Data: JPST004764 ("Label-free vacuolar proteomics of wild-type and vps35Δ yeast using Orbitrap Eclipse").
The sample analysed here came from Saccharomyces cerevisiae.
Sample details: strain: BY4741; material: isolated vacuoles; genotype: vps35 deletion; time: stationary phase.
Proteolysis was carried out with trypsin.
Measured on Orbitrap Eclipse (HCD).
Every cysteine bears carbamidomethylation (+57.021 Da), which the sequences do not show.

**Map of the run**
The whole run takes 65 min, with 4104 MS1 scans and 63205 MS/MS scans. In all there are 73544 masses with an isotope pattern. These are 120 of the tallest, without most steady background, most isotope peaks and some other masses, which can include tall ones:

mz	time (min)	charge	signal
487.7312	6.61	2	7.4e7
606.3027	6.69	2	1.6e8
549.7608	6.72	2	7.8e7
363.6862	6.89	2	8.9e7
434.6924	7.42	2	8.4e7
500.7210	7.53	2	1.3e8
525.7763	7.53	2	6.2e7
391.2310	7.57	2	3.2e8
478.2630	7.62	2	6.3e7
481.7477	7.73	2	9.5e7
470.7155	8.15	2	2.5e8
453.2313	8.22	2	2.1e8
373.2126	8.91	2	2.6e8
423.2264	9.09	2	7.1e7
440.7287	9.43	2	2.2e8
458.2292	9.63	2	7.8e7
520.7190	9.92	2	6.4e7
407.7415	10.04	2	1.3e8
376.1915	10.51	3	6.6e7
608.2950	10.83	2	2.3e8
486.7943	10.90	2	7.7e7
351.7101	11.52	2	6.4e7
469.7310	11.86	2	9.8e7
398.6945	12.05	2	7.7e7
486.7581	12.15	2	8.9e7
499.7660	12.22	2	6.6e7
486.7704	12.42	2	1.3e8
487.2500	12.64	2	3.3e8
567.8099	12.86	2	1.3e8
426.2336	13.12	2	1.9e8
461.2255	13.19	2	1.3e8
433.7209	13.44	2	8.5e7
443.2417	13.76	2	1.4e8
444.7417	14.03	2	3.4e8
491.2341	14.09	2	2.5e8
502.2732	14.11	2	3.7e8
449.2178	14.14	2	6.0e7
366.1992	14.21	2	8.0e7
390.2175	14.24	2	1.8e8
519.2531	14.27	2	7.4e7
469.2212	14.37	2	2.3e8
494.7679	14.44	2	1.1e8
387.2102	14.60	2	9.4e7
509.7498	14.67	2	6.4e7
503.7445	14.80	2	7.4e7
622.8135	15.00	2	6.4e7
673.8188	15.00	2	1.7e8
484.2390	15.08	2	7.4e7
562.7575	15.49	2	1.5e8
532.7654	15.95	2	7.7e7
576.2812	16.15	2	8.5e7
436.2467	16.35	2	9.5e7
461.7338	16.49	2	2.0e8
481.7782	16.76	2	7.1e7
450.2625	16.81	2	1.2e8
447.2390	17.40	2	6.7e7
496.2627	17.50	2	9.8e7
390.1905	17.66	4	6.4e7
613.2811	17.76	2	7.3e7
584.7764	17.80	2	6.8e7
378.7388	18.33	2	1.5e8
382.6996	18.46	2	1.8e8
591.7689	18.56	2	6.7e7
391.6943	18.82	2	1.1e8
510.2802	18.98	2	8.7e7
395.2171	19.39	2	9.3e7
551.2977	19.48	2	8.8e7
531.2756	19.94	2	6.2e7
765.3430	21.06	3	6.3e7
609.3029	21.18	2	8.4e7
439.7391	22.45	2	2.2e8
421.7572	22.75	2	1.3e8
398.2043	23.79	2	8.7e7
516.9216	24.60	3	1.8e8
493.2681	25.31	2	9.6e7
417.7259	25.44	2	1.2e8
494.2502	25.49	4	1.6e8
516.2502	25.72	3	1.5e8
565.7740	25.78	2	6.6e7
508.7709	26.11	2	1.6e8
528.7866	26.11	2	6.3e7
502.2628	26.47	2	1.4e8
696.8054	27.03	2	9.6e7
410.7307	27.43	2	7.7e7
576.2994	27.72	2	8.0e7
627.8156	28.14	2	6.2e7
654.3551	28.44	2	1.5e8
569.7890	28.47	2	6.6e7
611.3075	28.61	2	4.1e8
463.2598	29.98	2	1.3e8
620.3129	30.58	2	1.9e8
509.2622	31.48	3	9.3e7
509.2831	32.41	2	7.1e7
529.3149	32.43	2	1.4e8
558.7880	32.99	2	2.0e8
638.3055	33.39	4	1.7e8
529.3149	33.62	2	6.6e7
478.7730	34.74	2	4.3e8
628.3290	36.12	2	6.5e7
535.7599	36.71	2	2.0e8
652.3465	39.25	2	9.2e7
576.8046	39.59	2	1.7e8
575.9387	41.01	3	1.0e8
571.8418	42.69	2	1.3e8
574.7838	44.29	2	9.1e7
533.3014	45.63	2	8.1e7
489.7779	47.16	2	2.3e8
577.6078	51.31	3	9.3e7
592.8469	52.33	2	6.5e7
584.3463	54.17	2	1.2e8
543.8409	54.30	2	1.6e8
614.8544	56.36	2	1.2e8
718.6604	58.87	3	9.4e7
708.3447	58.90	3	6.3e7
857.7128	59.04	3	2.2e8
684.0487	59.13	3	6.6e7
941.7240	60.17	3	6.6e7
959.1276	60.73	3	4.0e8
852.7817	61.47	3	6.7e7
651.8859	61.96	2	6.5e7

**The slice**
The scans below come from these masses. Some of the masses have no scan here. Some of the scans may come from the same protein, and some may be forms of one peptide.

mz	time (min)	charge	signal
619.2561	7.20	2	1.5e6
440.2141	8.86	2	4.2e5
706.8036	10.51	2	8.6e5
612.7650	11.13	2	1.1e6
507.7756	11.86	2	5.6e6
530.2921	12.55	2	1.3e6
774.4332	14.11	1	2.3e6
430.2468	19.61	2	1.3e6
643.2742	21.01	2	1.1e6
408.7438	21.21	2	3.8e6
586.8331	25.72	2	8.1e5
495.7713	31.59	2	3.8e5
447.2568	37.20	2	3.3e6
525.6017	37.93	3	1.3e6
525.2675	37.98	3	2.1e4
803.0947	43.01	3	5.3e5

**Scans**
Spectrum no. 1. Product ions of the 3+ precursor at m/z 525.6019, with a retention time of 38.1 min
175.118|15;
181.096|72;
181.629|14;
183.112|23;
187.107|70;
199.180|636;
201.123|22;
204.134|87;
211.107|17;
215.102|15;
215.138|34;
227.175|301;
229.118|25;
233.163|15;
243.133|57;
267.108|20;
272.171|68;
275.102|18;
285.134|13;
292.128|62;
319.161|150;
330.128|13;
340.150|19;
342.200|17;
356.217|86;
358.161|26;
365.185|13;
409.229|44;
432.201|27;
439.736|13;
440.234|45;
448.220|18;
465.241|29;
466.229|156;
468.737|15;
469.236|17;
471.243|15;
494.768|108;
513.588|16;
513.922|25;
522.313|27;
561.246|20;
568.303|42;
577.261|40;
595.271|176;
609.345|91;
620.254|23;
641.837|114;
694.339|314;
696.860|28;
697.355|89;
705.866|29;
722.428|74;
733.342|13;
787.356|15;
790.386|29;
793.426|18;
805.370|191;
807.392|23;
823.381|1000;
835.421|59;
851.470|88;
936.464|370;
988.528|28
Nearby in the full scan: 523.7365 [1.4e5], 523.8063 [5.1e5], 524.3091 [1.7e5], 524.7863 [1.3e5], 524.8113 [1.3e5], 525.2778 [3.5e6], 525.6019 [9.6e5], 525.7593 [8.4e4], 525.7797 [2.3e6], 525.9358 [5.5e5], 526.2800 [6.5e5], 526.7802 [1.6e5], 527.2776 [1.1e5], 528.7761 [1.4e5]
Peptide candidates: {"YQFFHELSLHPR picked at isotope +1": "confident"}
From: Chromatin structure-remodeling complex protein RSC6 (RSC6, P25632)
Fragment assignments: 175.12 y1; 272.17 y2; 409.23 y3; 522.31 y4; 609.35 y5; 722.43 y6; 851.47 y7; 988.53 y8; 494.77 y8^2+; 568.30 y9^2+; 641.84 y10^2+; 705.87 y11^2+; 292.13 b2; 696.86 y11-H2O^2+; 697.36 y11-NH3^2+; 275.10 b2-NH3

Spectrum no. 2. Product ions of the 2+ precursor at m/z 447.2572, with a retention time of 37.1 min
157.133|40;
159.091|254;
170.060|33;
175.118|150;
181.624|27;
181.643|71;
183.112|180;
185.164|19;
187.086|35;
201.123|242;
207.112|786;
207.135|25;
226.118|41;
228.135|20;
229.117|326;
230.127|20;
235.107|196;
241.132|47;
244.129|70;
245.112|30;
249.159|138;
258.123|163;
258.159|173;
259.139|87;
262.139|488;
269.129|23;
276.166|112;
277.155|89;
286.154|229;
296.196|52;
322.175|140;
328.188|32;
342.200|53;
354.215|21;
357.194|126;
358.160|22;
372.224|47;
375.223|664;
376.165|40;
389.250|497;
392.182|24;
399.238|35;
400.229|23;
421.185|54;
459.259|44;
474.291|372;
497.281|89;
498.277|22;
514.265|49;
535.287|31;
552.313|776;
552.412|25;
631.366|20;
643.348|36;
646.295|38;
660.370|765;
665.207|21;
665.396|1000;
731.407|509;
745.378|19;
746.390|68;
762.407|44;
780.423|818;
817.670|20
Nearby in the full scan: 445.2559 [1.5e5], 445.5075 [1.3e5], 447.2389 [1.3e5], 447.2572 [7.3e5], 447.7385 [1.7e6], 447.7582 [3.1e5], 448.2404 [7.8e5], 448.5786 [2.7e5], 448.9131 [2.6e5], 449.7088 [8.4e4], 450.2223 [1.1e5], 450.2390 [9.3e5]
Peptide candidates: {"LDLYLTR": "confident"}
From: Chromatin structure-remodeling complex protein RSC6 (RSC6, P25632)
Fragment assignments: 175.12 y1; 276.17 y2; 389.25 y3; 552.31 y4; 665.40 y5; 780.42 y6; 229.12 b2; 342.20 b3; 259.14 y2-NH3; 372.22 y3-NH3; 535.29 y4-NH3; 762.41 y6-H2O; 201.12 a2; 249.16 int(LY-CO); 277.16 int(LY); 392.18 int(DLY)

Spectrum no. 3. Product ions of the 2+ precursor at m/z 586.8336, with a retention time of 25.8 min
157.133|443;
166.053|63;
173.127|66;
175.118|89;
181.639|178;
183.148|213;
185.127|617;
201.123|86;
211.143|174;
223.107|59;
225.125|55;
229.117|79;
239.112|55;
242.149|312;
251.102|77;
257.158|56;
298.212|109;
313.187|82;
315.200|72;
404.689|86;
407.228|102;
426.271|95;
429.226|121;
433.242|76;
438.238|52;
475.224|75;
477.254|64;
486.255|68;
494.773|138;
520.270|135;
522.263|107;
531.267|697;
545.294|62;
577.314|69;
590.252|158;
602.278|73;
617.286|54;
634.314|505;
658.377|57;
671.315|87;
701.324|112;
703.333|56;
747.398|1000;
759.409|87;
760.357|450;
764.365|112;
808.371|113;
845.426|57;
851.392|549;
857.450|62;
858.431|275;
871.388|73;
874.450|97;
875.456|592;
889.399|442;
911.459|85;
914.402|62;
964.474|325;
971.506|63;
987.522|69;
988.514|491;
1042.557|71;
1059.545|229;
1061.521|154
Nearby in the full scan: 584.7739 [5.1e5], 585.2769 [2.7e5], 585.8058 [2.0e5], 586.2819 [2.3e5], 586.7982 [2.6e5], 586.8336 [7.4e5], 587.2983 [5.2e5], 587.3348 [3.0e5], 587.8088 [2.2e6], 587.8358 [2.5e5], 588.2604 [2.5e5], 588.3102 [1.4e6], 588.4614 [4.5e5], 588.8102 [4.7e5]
Peptide candidates: {"LALQLNSSAQK": "confident"}
From: Chromatin structure-remodeling complex protein RSC6 (RSC6, P25632)
Fragment assignments: 433.24 y4; 520.27 y5; 634.31 y6; 747.40 y7; 875.46 y8; 494.77 y9^2+; 185.13 b2; 298.21 b3; 426.27 b4; 257.16 y2-H2O; 617.29 y6-NH3; 857.45 y8-H2O; 858.43 y8-NH3; 429.23 y8-H2O^2+; 971.51 y9-NH3; 1042.56 y10-NH3; 157.13 a2; 313.19 int(ALQ)
Looks chimeric with: IAVEGLDENGR/2 at m/z 586.80, with 175.12 y1; 475.22 y4; 590.25 y5; 703.33 y6; 760.36 y7; 889.40 y8

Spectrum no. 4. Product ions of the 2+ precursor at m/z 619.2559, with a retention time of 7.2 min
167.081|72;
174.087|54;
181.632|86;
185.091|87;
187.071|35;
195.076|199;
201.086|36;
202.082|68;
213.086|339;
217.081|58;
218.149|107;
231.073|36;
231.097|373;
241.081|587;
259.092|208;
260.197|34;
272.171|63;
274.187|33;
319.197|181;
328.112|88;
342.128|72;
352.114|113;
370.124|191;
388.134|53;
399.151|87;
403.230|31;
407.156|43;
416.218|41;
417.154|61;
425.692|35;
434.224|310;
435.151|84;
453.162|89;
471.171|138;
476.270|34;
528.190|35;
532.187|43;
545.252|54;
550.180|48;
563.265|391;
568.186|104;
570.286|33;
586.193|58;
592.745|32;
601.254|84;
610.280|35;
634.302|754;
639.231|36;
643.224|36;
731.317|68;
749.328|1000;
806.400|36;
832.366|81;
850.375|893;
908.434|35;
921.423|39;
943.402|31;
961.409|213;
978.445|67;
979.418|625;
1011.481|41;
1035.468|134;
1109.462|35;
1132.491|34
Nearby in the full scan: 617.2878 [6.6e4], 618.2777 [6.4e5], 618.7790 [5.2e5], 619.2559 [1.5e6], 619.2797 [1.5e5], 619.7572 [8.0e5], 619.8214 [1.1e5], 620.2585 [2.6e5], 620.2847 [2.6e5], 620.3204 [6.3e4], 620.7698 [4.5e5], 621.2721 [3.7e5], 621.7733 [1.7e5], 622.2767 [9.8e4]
Peptide candidates: {"EEETDAEDTAK": "confident"}
From: Chromatin structure-remodeling complex protein RSC6 (RSC6, P25632)
Fragment assignments: 218.15 y2; 319.20 y3; 434.22 y4; 563.27 y5; 634.30 y6; 749.33 y7; 850.38 y8; 425.69 y8^2+; 979.42 y9; 259.09 b2; 388.13 b3; 545.25 y5-H2O; 731.32 y7-H2O; 832.37 y8-H2O; 961.41 y9-H2O; 241.08 b2-H2O; 370.12 b3-H2O; 471.17 b4-H2O; 586.19 b5-H2O; 231.10 a2; 187.07 int(DA); 201.09 int(AE); 217.08 int(TD)

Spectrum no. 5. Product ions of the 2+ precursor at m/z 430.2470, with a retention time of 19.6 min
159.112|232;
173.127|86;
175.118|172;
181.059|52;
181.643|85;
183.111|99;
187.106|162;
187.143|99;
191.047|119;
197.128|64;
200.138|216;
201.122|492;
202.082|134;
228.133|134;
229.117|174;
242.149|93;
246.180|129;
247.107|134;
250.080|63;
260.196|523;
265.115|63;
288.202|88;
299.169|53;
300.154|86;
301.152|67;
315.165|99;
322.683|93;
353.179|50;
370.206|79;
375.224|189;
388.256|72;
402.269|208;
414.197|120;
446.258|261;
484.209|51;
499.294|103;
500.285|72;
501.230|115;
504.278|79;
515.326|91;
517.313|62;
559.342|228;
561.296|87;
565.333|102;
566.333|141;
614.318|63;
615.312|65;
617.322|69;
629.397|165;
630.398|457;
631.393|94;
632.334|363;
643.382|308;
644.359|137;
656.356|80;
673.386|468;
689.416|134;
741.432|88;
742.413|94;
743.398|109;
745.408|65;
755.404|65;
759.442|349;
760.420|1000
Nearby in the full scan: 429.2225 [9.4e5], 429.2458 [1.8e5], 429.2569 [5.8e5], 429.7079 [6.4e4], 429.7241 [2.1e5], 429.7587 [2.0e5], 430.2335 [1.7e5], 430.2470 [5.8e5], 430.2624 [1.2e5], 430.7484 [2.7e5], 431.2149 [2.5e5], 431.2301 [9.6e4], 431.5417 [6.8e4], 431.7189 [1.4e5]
Peptide candidates: {"VSNLADLK": "confident"}
From: Chromatin structure-remodeling complex protein RSC6 (RSC6, P25632)
Fragment assignments: 260.20 y2; 375.22 y3; 446.26 y4; 559.34 y5; 673.39 y6; 760.42 y7; 187.11 b2; 301.15 b3; 656.36 y6-NH3; 742.41 y7-H2O; 743.40 y7-NH3; 159.11 a2; 300.15 int(LAD); 315.17 int(SNL); 414.20 int(NLAD)
Looks chimeric with: NLASDALR/2 at m/z 430.23, with 175.12 y1; 228.13 b2; 288.20 y2; 299.17 b3; 501.23 b5; 561.30 y5; 632.33 y6

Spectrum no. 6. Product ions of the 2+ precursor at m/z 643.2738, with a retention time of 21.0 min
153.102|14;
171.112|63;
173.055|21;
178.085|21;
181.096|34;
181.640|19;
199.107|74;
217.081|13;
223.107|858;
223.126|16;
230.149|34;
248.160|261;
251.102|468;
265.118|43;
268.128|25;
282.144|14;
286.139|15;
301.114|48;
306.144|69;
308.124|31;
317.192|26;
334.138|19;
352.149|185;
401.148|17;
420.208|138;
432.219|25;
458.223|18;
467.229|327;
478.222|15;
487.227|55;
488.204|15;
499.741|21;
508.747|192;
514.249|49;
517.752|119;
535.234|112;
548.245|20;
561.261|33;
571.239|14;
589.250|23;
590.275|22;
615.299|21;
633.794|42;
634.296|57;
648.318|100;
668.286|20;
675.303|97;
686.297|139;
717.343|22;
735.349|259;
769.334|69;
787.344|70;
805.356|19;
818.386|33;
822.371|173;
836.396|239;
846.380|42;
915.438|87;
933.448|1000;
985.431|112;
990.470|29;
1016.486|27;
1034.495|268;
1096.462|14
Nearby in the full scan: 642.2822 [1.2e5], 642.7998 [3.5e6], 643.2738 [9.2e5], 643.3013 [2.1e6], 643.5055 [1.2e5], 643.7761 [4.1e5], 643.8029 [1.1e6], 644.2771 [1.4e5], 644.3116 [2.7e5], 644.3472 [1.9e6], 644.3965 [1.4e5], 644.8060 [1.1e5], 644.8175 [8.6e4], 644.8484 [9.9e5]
Peptide candidates: {"GDQYFNEDAAR": "probable"}
From: Chromatin structure-remodeling complex protein RSC6 (RSC6, P25632)
Fragment assignments: 317.19 y3; 432.22 y4; 561.26 y5; 675.30 y6; 822.37 y7; 985.43 y8; 173.06 b2; 301.11 b3; 1096.46 y9-NH3; 548.25 y9-H2O^2+

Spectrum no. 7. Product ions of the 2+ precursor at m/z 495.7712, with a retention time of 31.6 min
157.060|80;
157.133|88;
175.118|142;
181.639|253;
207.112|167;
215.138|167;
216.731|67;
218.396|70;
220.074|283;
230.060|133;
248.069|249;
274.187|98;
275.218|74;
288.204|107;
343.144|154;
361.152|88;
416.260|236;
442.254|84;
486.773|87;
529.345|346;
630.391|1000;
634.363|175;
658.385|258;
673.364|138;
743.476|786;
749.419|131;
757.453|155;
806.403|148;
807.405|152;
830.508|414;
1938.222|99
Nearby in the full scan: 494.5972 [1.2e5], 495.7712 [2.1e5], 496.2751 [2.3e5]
Peptide candidates: {"CSITIQLR": "confident"}
From: Chromatin structure-remodeling complex protein RSC6 (RSC6, P25632)
Fragment assignments: 175.12 y1; 288.20 y2; 416.26 y3; 529.35 y4; 630.39 y5; 743.48 y6; 830.51 y7; 248.07 b2; 361.15 b3; 230.06 b2-H2O; 343.14 b3-H2O; 220.07 a2; 215.14 int(IT)

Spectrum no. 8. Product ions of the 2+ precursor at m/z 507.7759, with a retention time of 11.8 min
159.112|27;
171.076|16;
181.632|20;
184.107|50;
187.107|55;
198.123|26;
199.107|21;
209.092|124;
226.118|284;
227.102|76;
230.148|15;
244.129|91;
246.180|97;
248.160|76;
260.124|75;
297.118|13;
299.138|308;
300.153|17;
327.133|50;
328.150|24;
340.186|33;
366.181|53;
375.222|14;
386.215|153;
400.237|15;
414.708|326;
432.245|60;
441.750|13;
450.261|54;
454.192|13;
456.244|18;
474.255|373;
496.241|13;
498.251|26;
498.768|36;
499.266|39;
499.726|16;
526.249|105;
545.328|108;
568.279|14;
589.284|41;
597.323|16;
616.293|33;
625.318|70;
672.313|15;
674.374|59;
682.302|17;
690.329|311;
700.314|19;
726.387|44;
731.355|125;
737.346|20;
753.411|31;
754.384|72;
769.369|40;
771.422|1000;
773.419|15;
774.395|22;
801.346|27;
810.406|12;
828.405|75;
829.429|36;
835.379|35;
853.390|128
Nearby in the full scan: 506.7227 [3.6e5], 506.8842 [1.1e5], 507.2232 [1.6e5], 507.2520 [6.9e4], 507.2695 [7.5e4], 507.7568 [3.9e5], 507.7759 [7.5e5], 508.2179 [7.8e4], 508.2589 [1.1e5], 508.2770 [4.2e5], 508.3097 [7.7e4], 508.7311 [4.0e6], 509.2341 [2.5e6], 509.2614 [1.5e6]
Peptide candidates: {"DKPELGEVK": "confident"}
From: Chromatin structure-remodeling complex protein RSC6 (RSC6, P25632)
Fragment assignments: 246.18 y2; 375.22 y3; 432.25 y4; 545.33 y5; 674.37 y6; 771.42 y7; 386.22 y7^2+; 450.26 y8^2+; 244.13 b2; 769.37 b7; 753.41 y7-H2O; 441.75 y8-NH3^2+; 226.12 b2-H2O; 227.10 b2-NH3; 498.77 prec-H2O^2+; 499.27 prec-NH3^2+; 300.15 int(ELG); 340.19 int(PEL); 526.25 int(PELGE); 625.32 int(PELGEV)

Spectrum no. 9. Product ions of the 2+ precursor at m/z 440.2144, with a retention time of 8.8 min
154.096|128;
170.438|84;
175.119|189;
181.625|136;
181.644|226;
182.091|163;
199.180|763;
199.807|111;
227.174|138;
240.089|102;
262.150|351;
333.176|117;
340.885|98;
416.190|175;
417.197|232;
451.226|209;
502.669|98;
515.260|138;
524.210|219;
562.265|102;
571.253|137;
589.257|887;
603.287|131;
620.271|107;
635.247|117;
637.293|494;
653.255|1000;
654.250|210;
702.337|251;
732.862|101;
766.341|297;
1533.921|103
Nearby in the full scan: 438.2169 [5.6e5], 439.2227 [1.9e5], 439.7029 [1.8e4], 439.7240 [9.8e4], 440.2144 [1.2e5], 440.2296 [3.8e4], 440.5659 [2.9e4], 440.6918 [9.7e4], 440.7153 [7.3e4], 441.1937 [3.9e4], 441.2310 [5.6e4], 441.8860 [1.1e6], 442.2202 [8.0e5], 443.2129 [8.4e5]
Peptide candidates: {"LIEM[Oxidation]DSR": "confident"}
From: Chromatin structure-remodeling complex protein RSC6 (RSC6, P25632)
Fragment assignments: 175.12 y1; 262.15 y2; 524.21 y4; 653.26 y5; 766.34 y6; 227.17 b2; 589.26 y5-CH4SO; 635.25 y5-H2O; 702.34 y6-CH4SO; 199.18 a2

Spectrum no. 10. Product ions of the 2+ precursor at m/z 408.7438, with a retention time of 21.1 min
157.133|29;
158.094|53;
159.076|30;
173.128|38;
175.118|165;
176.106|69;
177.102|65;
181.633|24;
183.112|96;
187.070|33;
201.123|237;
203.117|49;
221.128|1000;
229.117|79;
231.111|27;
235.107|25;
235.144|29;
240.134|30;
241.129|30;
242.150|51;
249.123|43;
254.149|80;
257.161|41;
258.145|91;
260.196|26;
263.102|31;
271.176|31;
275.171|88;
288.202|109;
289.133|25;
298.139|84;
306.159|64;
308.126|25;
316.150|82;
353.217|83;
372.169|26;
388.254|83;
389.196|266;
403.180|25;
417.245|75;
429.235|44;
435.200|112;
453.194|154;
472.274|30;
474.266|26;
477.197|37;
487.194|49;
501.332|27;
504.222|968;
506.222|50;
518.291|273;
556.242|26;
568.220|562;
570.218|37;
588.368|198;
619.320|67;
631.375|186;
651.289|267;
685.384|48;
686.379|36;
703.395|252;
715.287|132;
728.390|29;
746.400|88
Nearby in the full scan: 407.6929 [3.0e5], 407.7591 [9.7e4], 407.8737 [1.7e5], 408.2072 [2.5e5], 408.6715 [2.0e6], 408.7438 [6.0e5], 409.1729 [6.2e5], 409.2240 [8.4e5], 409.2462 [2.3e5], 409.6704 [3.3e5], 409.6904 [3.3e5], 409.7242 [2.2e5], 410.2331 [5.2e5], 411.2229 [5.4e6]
Peptide candidates: {"LDSLLQK": "possible", "IDSLIQK": "unlikely"}
These differ only by I and L, which have the same mass.
From: Chromatin structure-remodeling complex protein RSC6 (RSC6, P25632) (or a close relative)
Fragment assignments for the first candidate: 275.17 y2; 388.25 y3; 501.33 y4; 588.37 y5; 703.40 y6; 229.12 b2; 316.15 b3; 429.24 b4; 257.16 y2-H2O; 258.15 y2-NH3; 685.38 y6-H2O; 298.14 b3-H2O; 201.12 a2

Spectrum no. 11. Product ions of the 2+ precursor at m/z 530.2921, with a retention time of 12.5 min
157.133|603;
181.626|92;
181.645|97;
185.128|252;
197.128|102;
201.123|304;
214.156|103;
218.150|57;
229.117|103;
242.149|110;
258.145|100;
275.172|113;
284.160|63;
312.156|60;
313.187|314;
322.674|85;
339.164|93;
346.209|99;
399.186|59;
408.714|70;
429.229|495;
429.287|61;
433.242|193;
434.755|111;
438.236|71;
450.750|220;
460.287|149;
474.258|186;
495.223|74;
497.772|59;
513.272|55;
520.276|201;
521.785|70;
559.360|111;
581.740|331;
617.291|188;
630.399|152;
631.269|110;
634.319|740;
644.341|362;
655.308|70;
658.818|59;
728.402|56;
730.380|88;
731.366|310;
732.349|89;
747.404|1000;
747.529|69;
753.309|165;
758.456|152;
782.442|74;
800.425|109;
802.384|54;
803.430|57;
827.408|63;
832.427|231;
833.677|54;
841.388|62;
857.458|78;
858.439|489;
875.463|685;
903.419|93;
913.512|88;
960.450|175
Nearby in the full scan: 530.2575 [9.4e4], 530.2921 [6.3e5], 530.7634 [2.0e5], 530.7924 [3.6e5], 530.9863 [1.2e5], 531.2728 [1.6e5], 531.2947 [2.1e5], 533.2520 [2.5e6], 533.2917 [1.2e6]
Relative to scan 3, this peptide measures about 113.08 Da lighter. The peaks in common include that scan's y4, y5, y6, y7 and y8. Shifted by that mass, divided by the ion's charge: scan 3's b3 to 185.13 (b2 here), b4 to 313.19 (b3 here), y9^2+ to 438.24 (y8^2+ here).
Peptide candidates: {"ALQLNSSAQK": "confident"}
From: Chromatin structure-remodeling complex protein RSC6 (RSC6, P25632)
Fragment assignments: 275.17 y2; 346.21 y3; 433.24 y4; 520.28 y5; 634.32 y6; 747.40 y7; 875.46 y8; 438.24 y8^2+; 185.13 b2; 313.19 b3; 258.15 y2-NH3; 617.29 y6-NH3; 730.38 y7-NH3; 857.46 y8-H2O; 858.44 y8-NH3; 429.23 y8-H2O^2+; 157.13 a2; 521.79 prec-NH3^2+; 214.16 int(LQ-CO); 242.15 int(LQ)

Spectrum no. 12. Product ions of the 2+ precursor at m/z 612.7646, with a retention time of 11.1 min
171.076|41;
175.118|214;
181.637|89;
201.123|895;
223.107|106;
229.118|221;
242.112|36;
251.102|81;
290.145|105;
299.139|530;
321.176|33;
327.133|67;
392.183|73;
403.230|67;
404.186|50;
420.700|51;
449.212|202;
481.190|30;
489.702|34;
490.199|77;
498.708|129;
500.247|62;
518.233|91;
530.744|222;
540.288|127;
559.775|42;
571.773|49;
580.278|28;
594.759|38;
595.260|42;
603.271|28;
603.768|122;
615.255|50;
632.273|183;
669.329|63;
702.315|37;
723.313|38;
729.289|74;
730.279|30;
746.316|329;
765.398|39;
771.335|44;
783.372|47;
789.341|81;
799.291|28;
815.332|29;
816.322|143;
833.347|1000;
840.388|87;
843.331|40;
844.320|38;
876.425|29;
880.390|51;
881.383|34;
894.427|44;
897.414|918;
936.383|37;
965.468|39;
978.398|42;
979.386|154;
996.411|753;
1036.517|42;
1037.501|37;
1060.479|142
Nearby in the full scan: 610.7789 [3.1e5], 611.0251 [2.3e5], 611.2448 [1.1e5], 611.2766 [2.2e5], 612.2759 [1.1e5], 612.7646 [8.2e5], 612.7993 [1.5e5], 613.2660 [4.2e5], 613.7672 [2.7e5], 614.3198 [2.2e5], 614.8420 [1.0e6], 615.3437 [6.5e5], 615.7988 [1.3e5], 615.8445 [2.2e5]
Peptide candidates: {"DIYSNNNNDR": "confident"}
From: Chromatin structure-remodeling complex protein RSC6 (RSC6, P25632)
Fragment assignments: 175.12 y1; 290.15 y2; 404.19 y3; 518.23 y4; 632.27 y5; 746.32 y6; 833.35 y7; 996.41 y8; 498.71 y8^2+; 229.12 b2; 392.18 b3; 729.29 y6-NH3; 815.33 y7-H2O; 816.32 y7-NH3; 978.40 y8-H2O; 979.39 y8-NH3; 489.70 y8-H2O^2+; 490.20 y8-NH3^2+; 201.12 a2; 223.11 int(YS-CO); 251.10 int(YS)

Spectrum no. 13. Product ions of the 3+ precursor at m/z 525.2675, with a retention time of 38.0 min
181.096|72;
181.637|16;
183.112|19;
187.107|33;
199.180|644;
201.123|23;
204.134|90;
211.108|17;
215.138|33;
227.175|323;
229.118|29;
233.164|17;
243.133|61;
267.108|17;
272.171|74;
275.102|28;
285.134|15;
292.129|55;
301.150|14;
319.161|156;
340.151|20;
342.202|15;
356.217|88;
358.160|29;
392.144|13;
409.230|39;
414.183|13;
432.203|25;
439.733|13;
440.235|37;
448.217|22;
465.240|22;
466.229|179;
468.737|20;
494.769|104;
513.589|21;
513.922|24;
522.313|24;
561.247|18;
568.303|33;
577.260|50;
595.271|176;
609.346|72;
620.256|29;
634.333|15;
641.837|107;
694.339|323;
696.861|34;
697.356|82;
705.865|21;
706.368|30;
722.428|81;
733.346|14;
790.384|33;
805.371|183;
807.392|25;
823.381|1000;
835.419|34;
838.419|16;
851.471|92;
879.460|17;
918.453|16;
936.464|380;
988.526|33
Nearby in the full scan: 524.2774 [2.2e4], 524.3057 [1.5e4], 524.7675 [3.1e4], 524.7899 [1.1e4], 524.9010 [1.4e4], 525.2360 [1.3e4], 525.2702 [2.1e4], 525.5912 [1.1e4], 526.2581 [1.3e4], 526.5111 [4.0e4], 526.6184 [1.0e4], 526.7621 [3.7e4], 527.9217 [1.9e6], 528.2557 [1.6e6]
Peptide candidates: {"YQFFHELSLHPR": "confident"}
From: Chromatin structure-remodeling complex protein RSC6 (RSC6, P25632)
Fragment assignments: 272.17 y2; 409.23 y3; 522.31 y4; 609.35 y5; 722.43 y6; 851.47 y7; 988.53 y8; 494.77 y8^2+; 568.30 y9^2+; 641.84 y10^2+; 705.87 y11^2+; 292.13 b2; 696.86 y11-H2O^2+; 697.36 y11-NH3^2+; 275.10 b2-NH3; 706.37 y11^2+ isotope

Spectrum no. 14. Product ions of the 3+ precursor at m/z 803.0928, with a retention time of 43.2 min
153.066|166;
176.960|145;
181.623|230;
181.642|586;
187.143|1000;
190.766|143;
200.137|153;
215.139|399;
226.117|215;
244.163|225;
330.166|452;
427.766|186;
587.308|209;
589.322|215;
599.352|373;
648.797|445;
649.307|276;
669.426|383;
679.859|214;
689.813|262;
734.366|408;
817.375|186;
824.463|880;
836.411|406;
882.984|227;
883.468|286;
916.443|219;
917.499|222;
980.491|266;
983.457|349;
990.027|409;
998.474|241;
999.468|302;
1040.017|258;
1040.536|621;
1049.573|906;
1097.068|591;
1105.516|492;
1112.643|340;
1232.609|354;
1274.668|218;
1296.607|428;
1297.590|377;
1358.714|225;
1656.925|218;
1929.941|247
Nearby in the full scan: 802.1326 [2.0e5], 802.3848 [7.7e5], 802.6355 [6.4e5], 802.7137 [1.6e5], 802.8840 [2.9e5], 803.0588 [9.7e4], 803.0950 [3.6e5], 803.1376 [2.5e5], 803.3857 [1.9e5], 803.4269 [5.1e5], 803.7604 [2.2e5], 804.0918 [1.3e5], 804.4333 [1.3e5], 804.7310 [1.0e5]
Peptide candidates: {"TLDVDVSHILHQPQPQPNLQK": "probable"}
From: Chromatin structure-remodeling complex protein RSC6 (RSC6, P25632)
Fragment assignments: 599.35 y5; 824.46 y7; 1049.57 y9; 589.32 y10^2+; 882.98 y15^2+; 990.03 y17^2+; 1097.07 y19^2+; 215.14 b2; 330.17 b3; 1358.71 b12; 679.86 b12^2+; 187.14 a2

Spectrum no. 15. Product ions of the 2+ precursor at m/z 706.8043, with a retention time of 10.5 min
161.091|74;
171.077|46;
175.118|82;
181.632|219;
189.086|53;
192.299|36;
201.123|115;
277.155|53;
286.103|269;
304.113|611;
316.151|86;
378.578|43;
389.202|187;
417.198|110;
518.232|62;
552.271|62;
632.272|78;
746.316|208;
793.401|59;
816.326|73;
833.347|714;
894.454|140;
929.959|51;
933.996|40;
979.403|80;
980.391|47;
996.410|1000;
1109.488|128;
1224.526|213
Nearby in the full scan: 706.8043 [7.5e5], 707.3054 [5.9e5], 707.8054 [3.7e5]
Against scan 12, the neutral mass is about 188.08 Da heavier. Recurring here: scan 12's y1, y4, y5, y6, y7 and y8. Moved by the same mass: scan 12's b2 to 417.20 (b4 here).
Peptide candidates: {"TSDIYSNNNNDR": "confident"}
From: Chromatin structure-remodeling complex protein RSC6 (RSC6, P25632)
Fragment assignments: 175.12 y1; 518.23 y4; 632.27 y5; 746.32 y6; 833.35 y7; 996.41 y8; 1109.49 y9; 1224.53 y10; 189.09 b2; 304.11 b3; 417.20 b4; 816.33 y7-NH3; 171.08 b2-H2O; 286.10 b3-H2O; 161.09 a2; 389.20 a4; 277.16 int(IY); 316.15 int(SDI)

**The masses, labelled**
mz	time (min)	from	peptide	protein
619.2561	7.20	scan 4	EEETDAEDTAK	RSC6
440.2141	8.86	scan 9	LIEM[Oxidation]DSR	RSC6
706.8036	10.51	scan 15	TSDIYSNNNNDR	RSC6
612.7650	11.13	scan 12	DIYSNNNNDR	RSC6
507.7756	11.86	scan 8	DKPELGEVK	RSC6
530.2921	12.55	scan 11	ALQLNSSAQK	RSC6
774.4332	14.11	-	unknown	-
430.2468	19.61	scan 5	VSNLADLK	RSC6
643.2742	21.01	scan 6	GDQYFNEDAAR	RSC6
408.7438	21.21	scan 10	LDSLLQK (I or L uncertain)	RSC6 (or a close relative)
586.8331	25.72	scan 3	LALQLNSSAQK	RSC6
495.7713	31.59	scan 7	CSITIQLR	RSC6
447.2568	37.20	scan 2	LDLYLTR	RSC6
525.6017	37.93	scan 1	YQFFHELSLHPR picked at isotope +1	RSC6
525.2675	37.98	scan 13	YQFFHELSLHPR	RSC6
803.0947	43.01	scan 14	TLDVDVSHILHQPQPQPNLQK	RSC6

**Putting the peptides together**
- Scans 1, 2, 3, 4, 5, 6, 7, 8, 9, 10, 11, 12, 13, 14 and 15: 14 peptides of Chromatin structure-remodeling complex protein RSC6 (RSC6, P25632). These scans cover residues 27-34, 36-49, 218-225, 306-321, 367-398, 405-427 and 446-468 of its 483 residues. 1 of the peptides could also come from a close relative.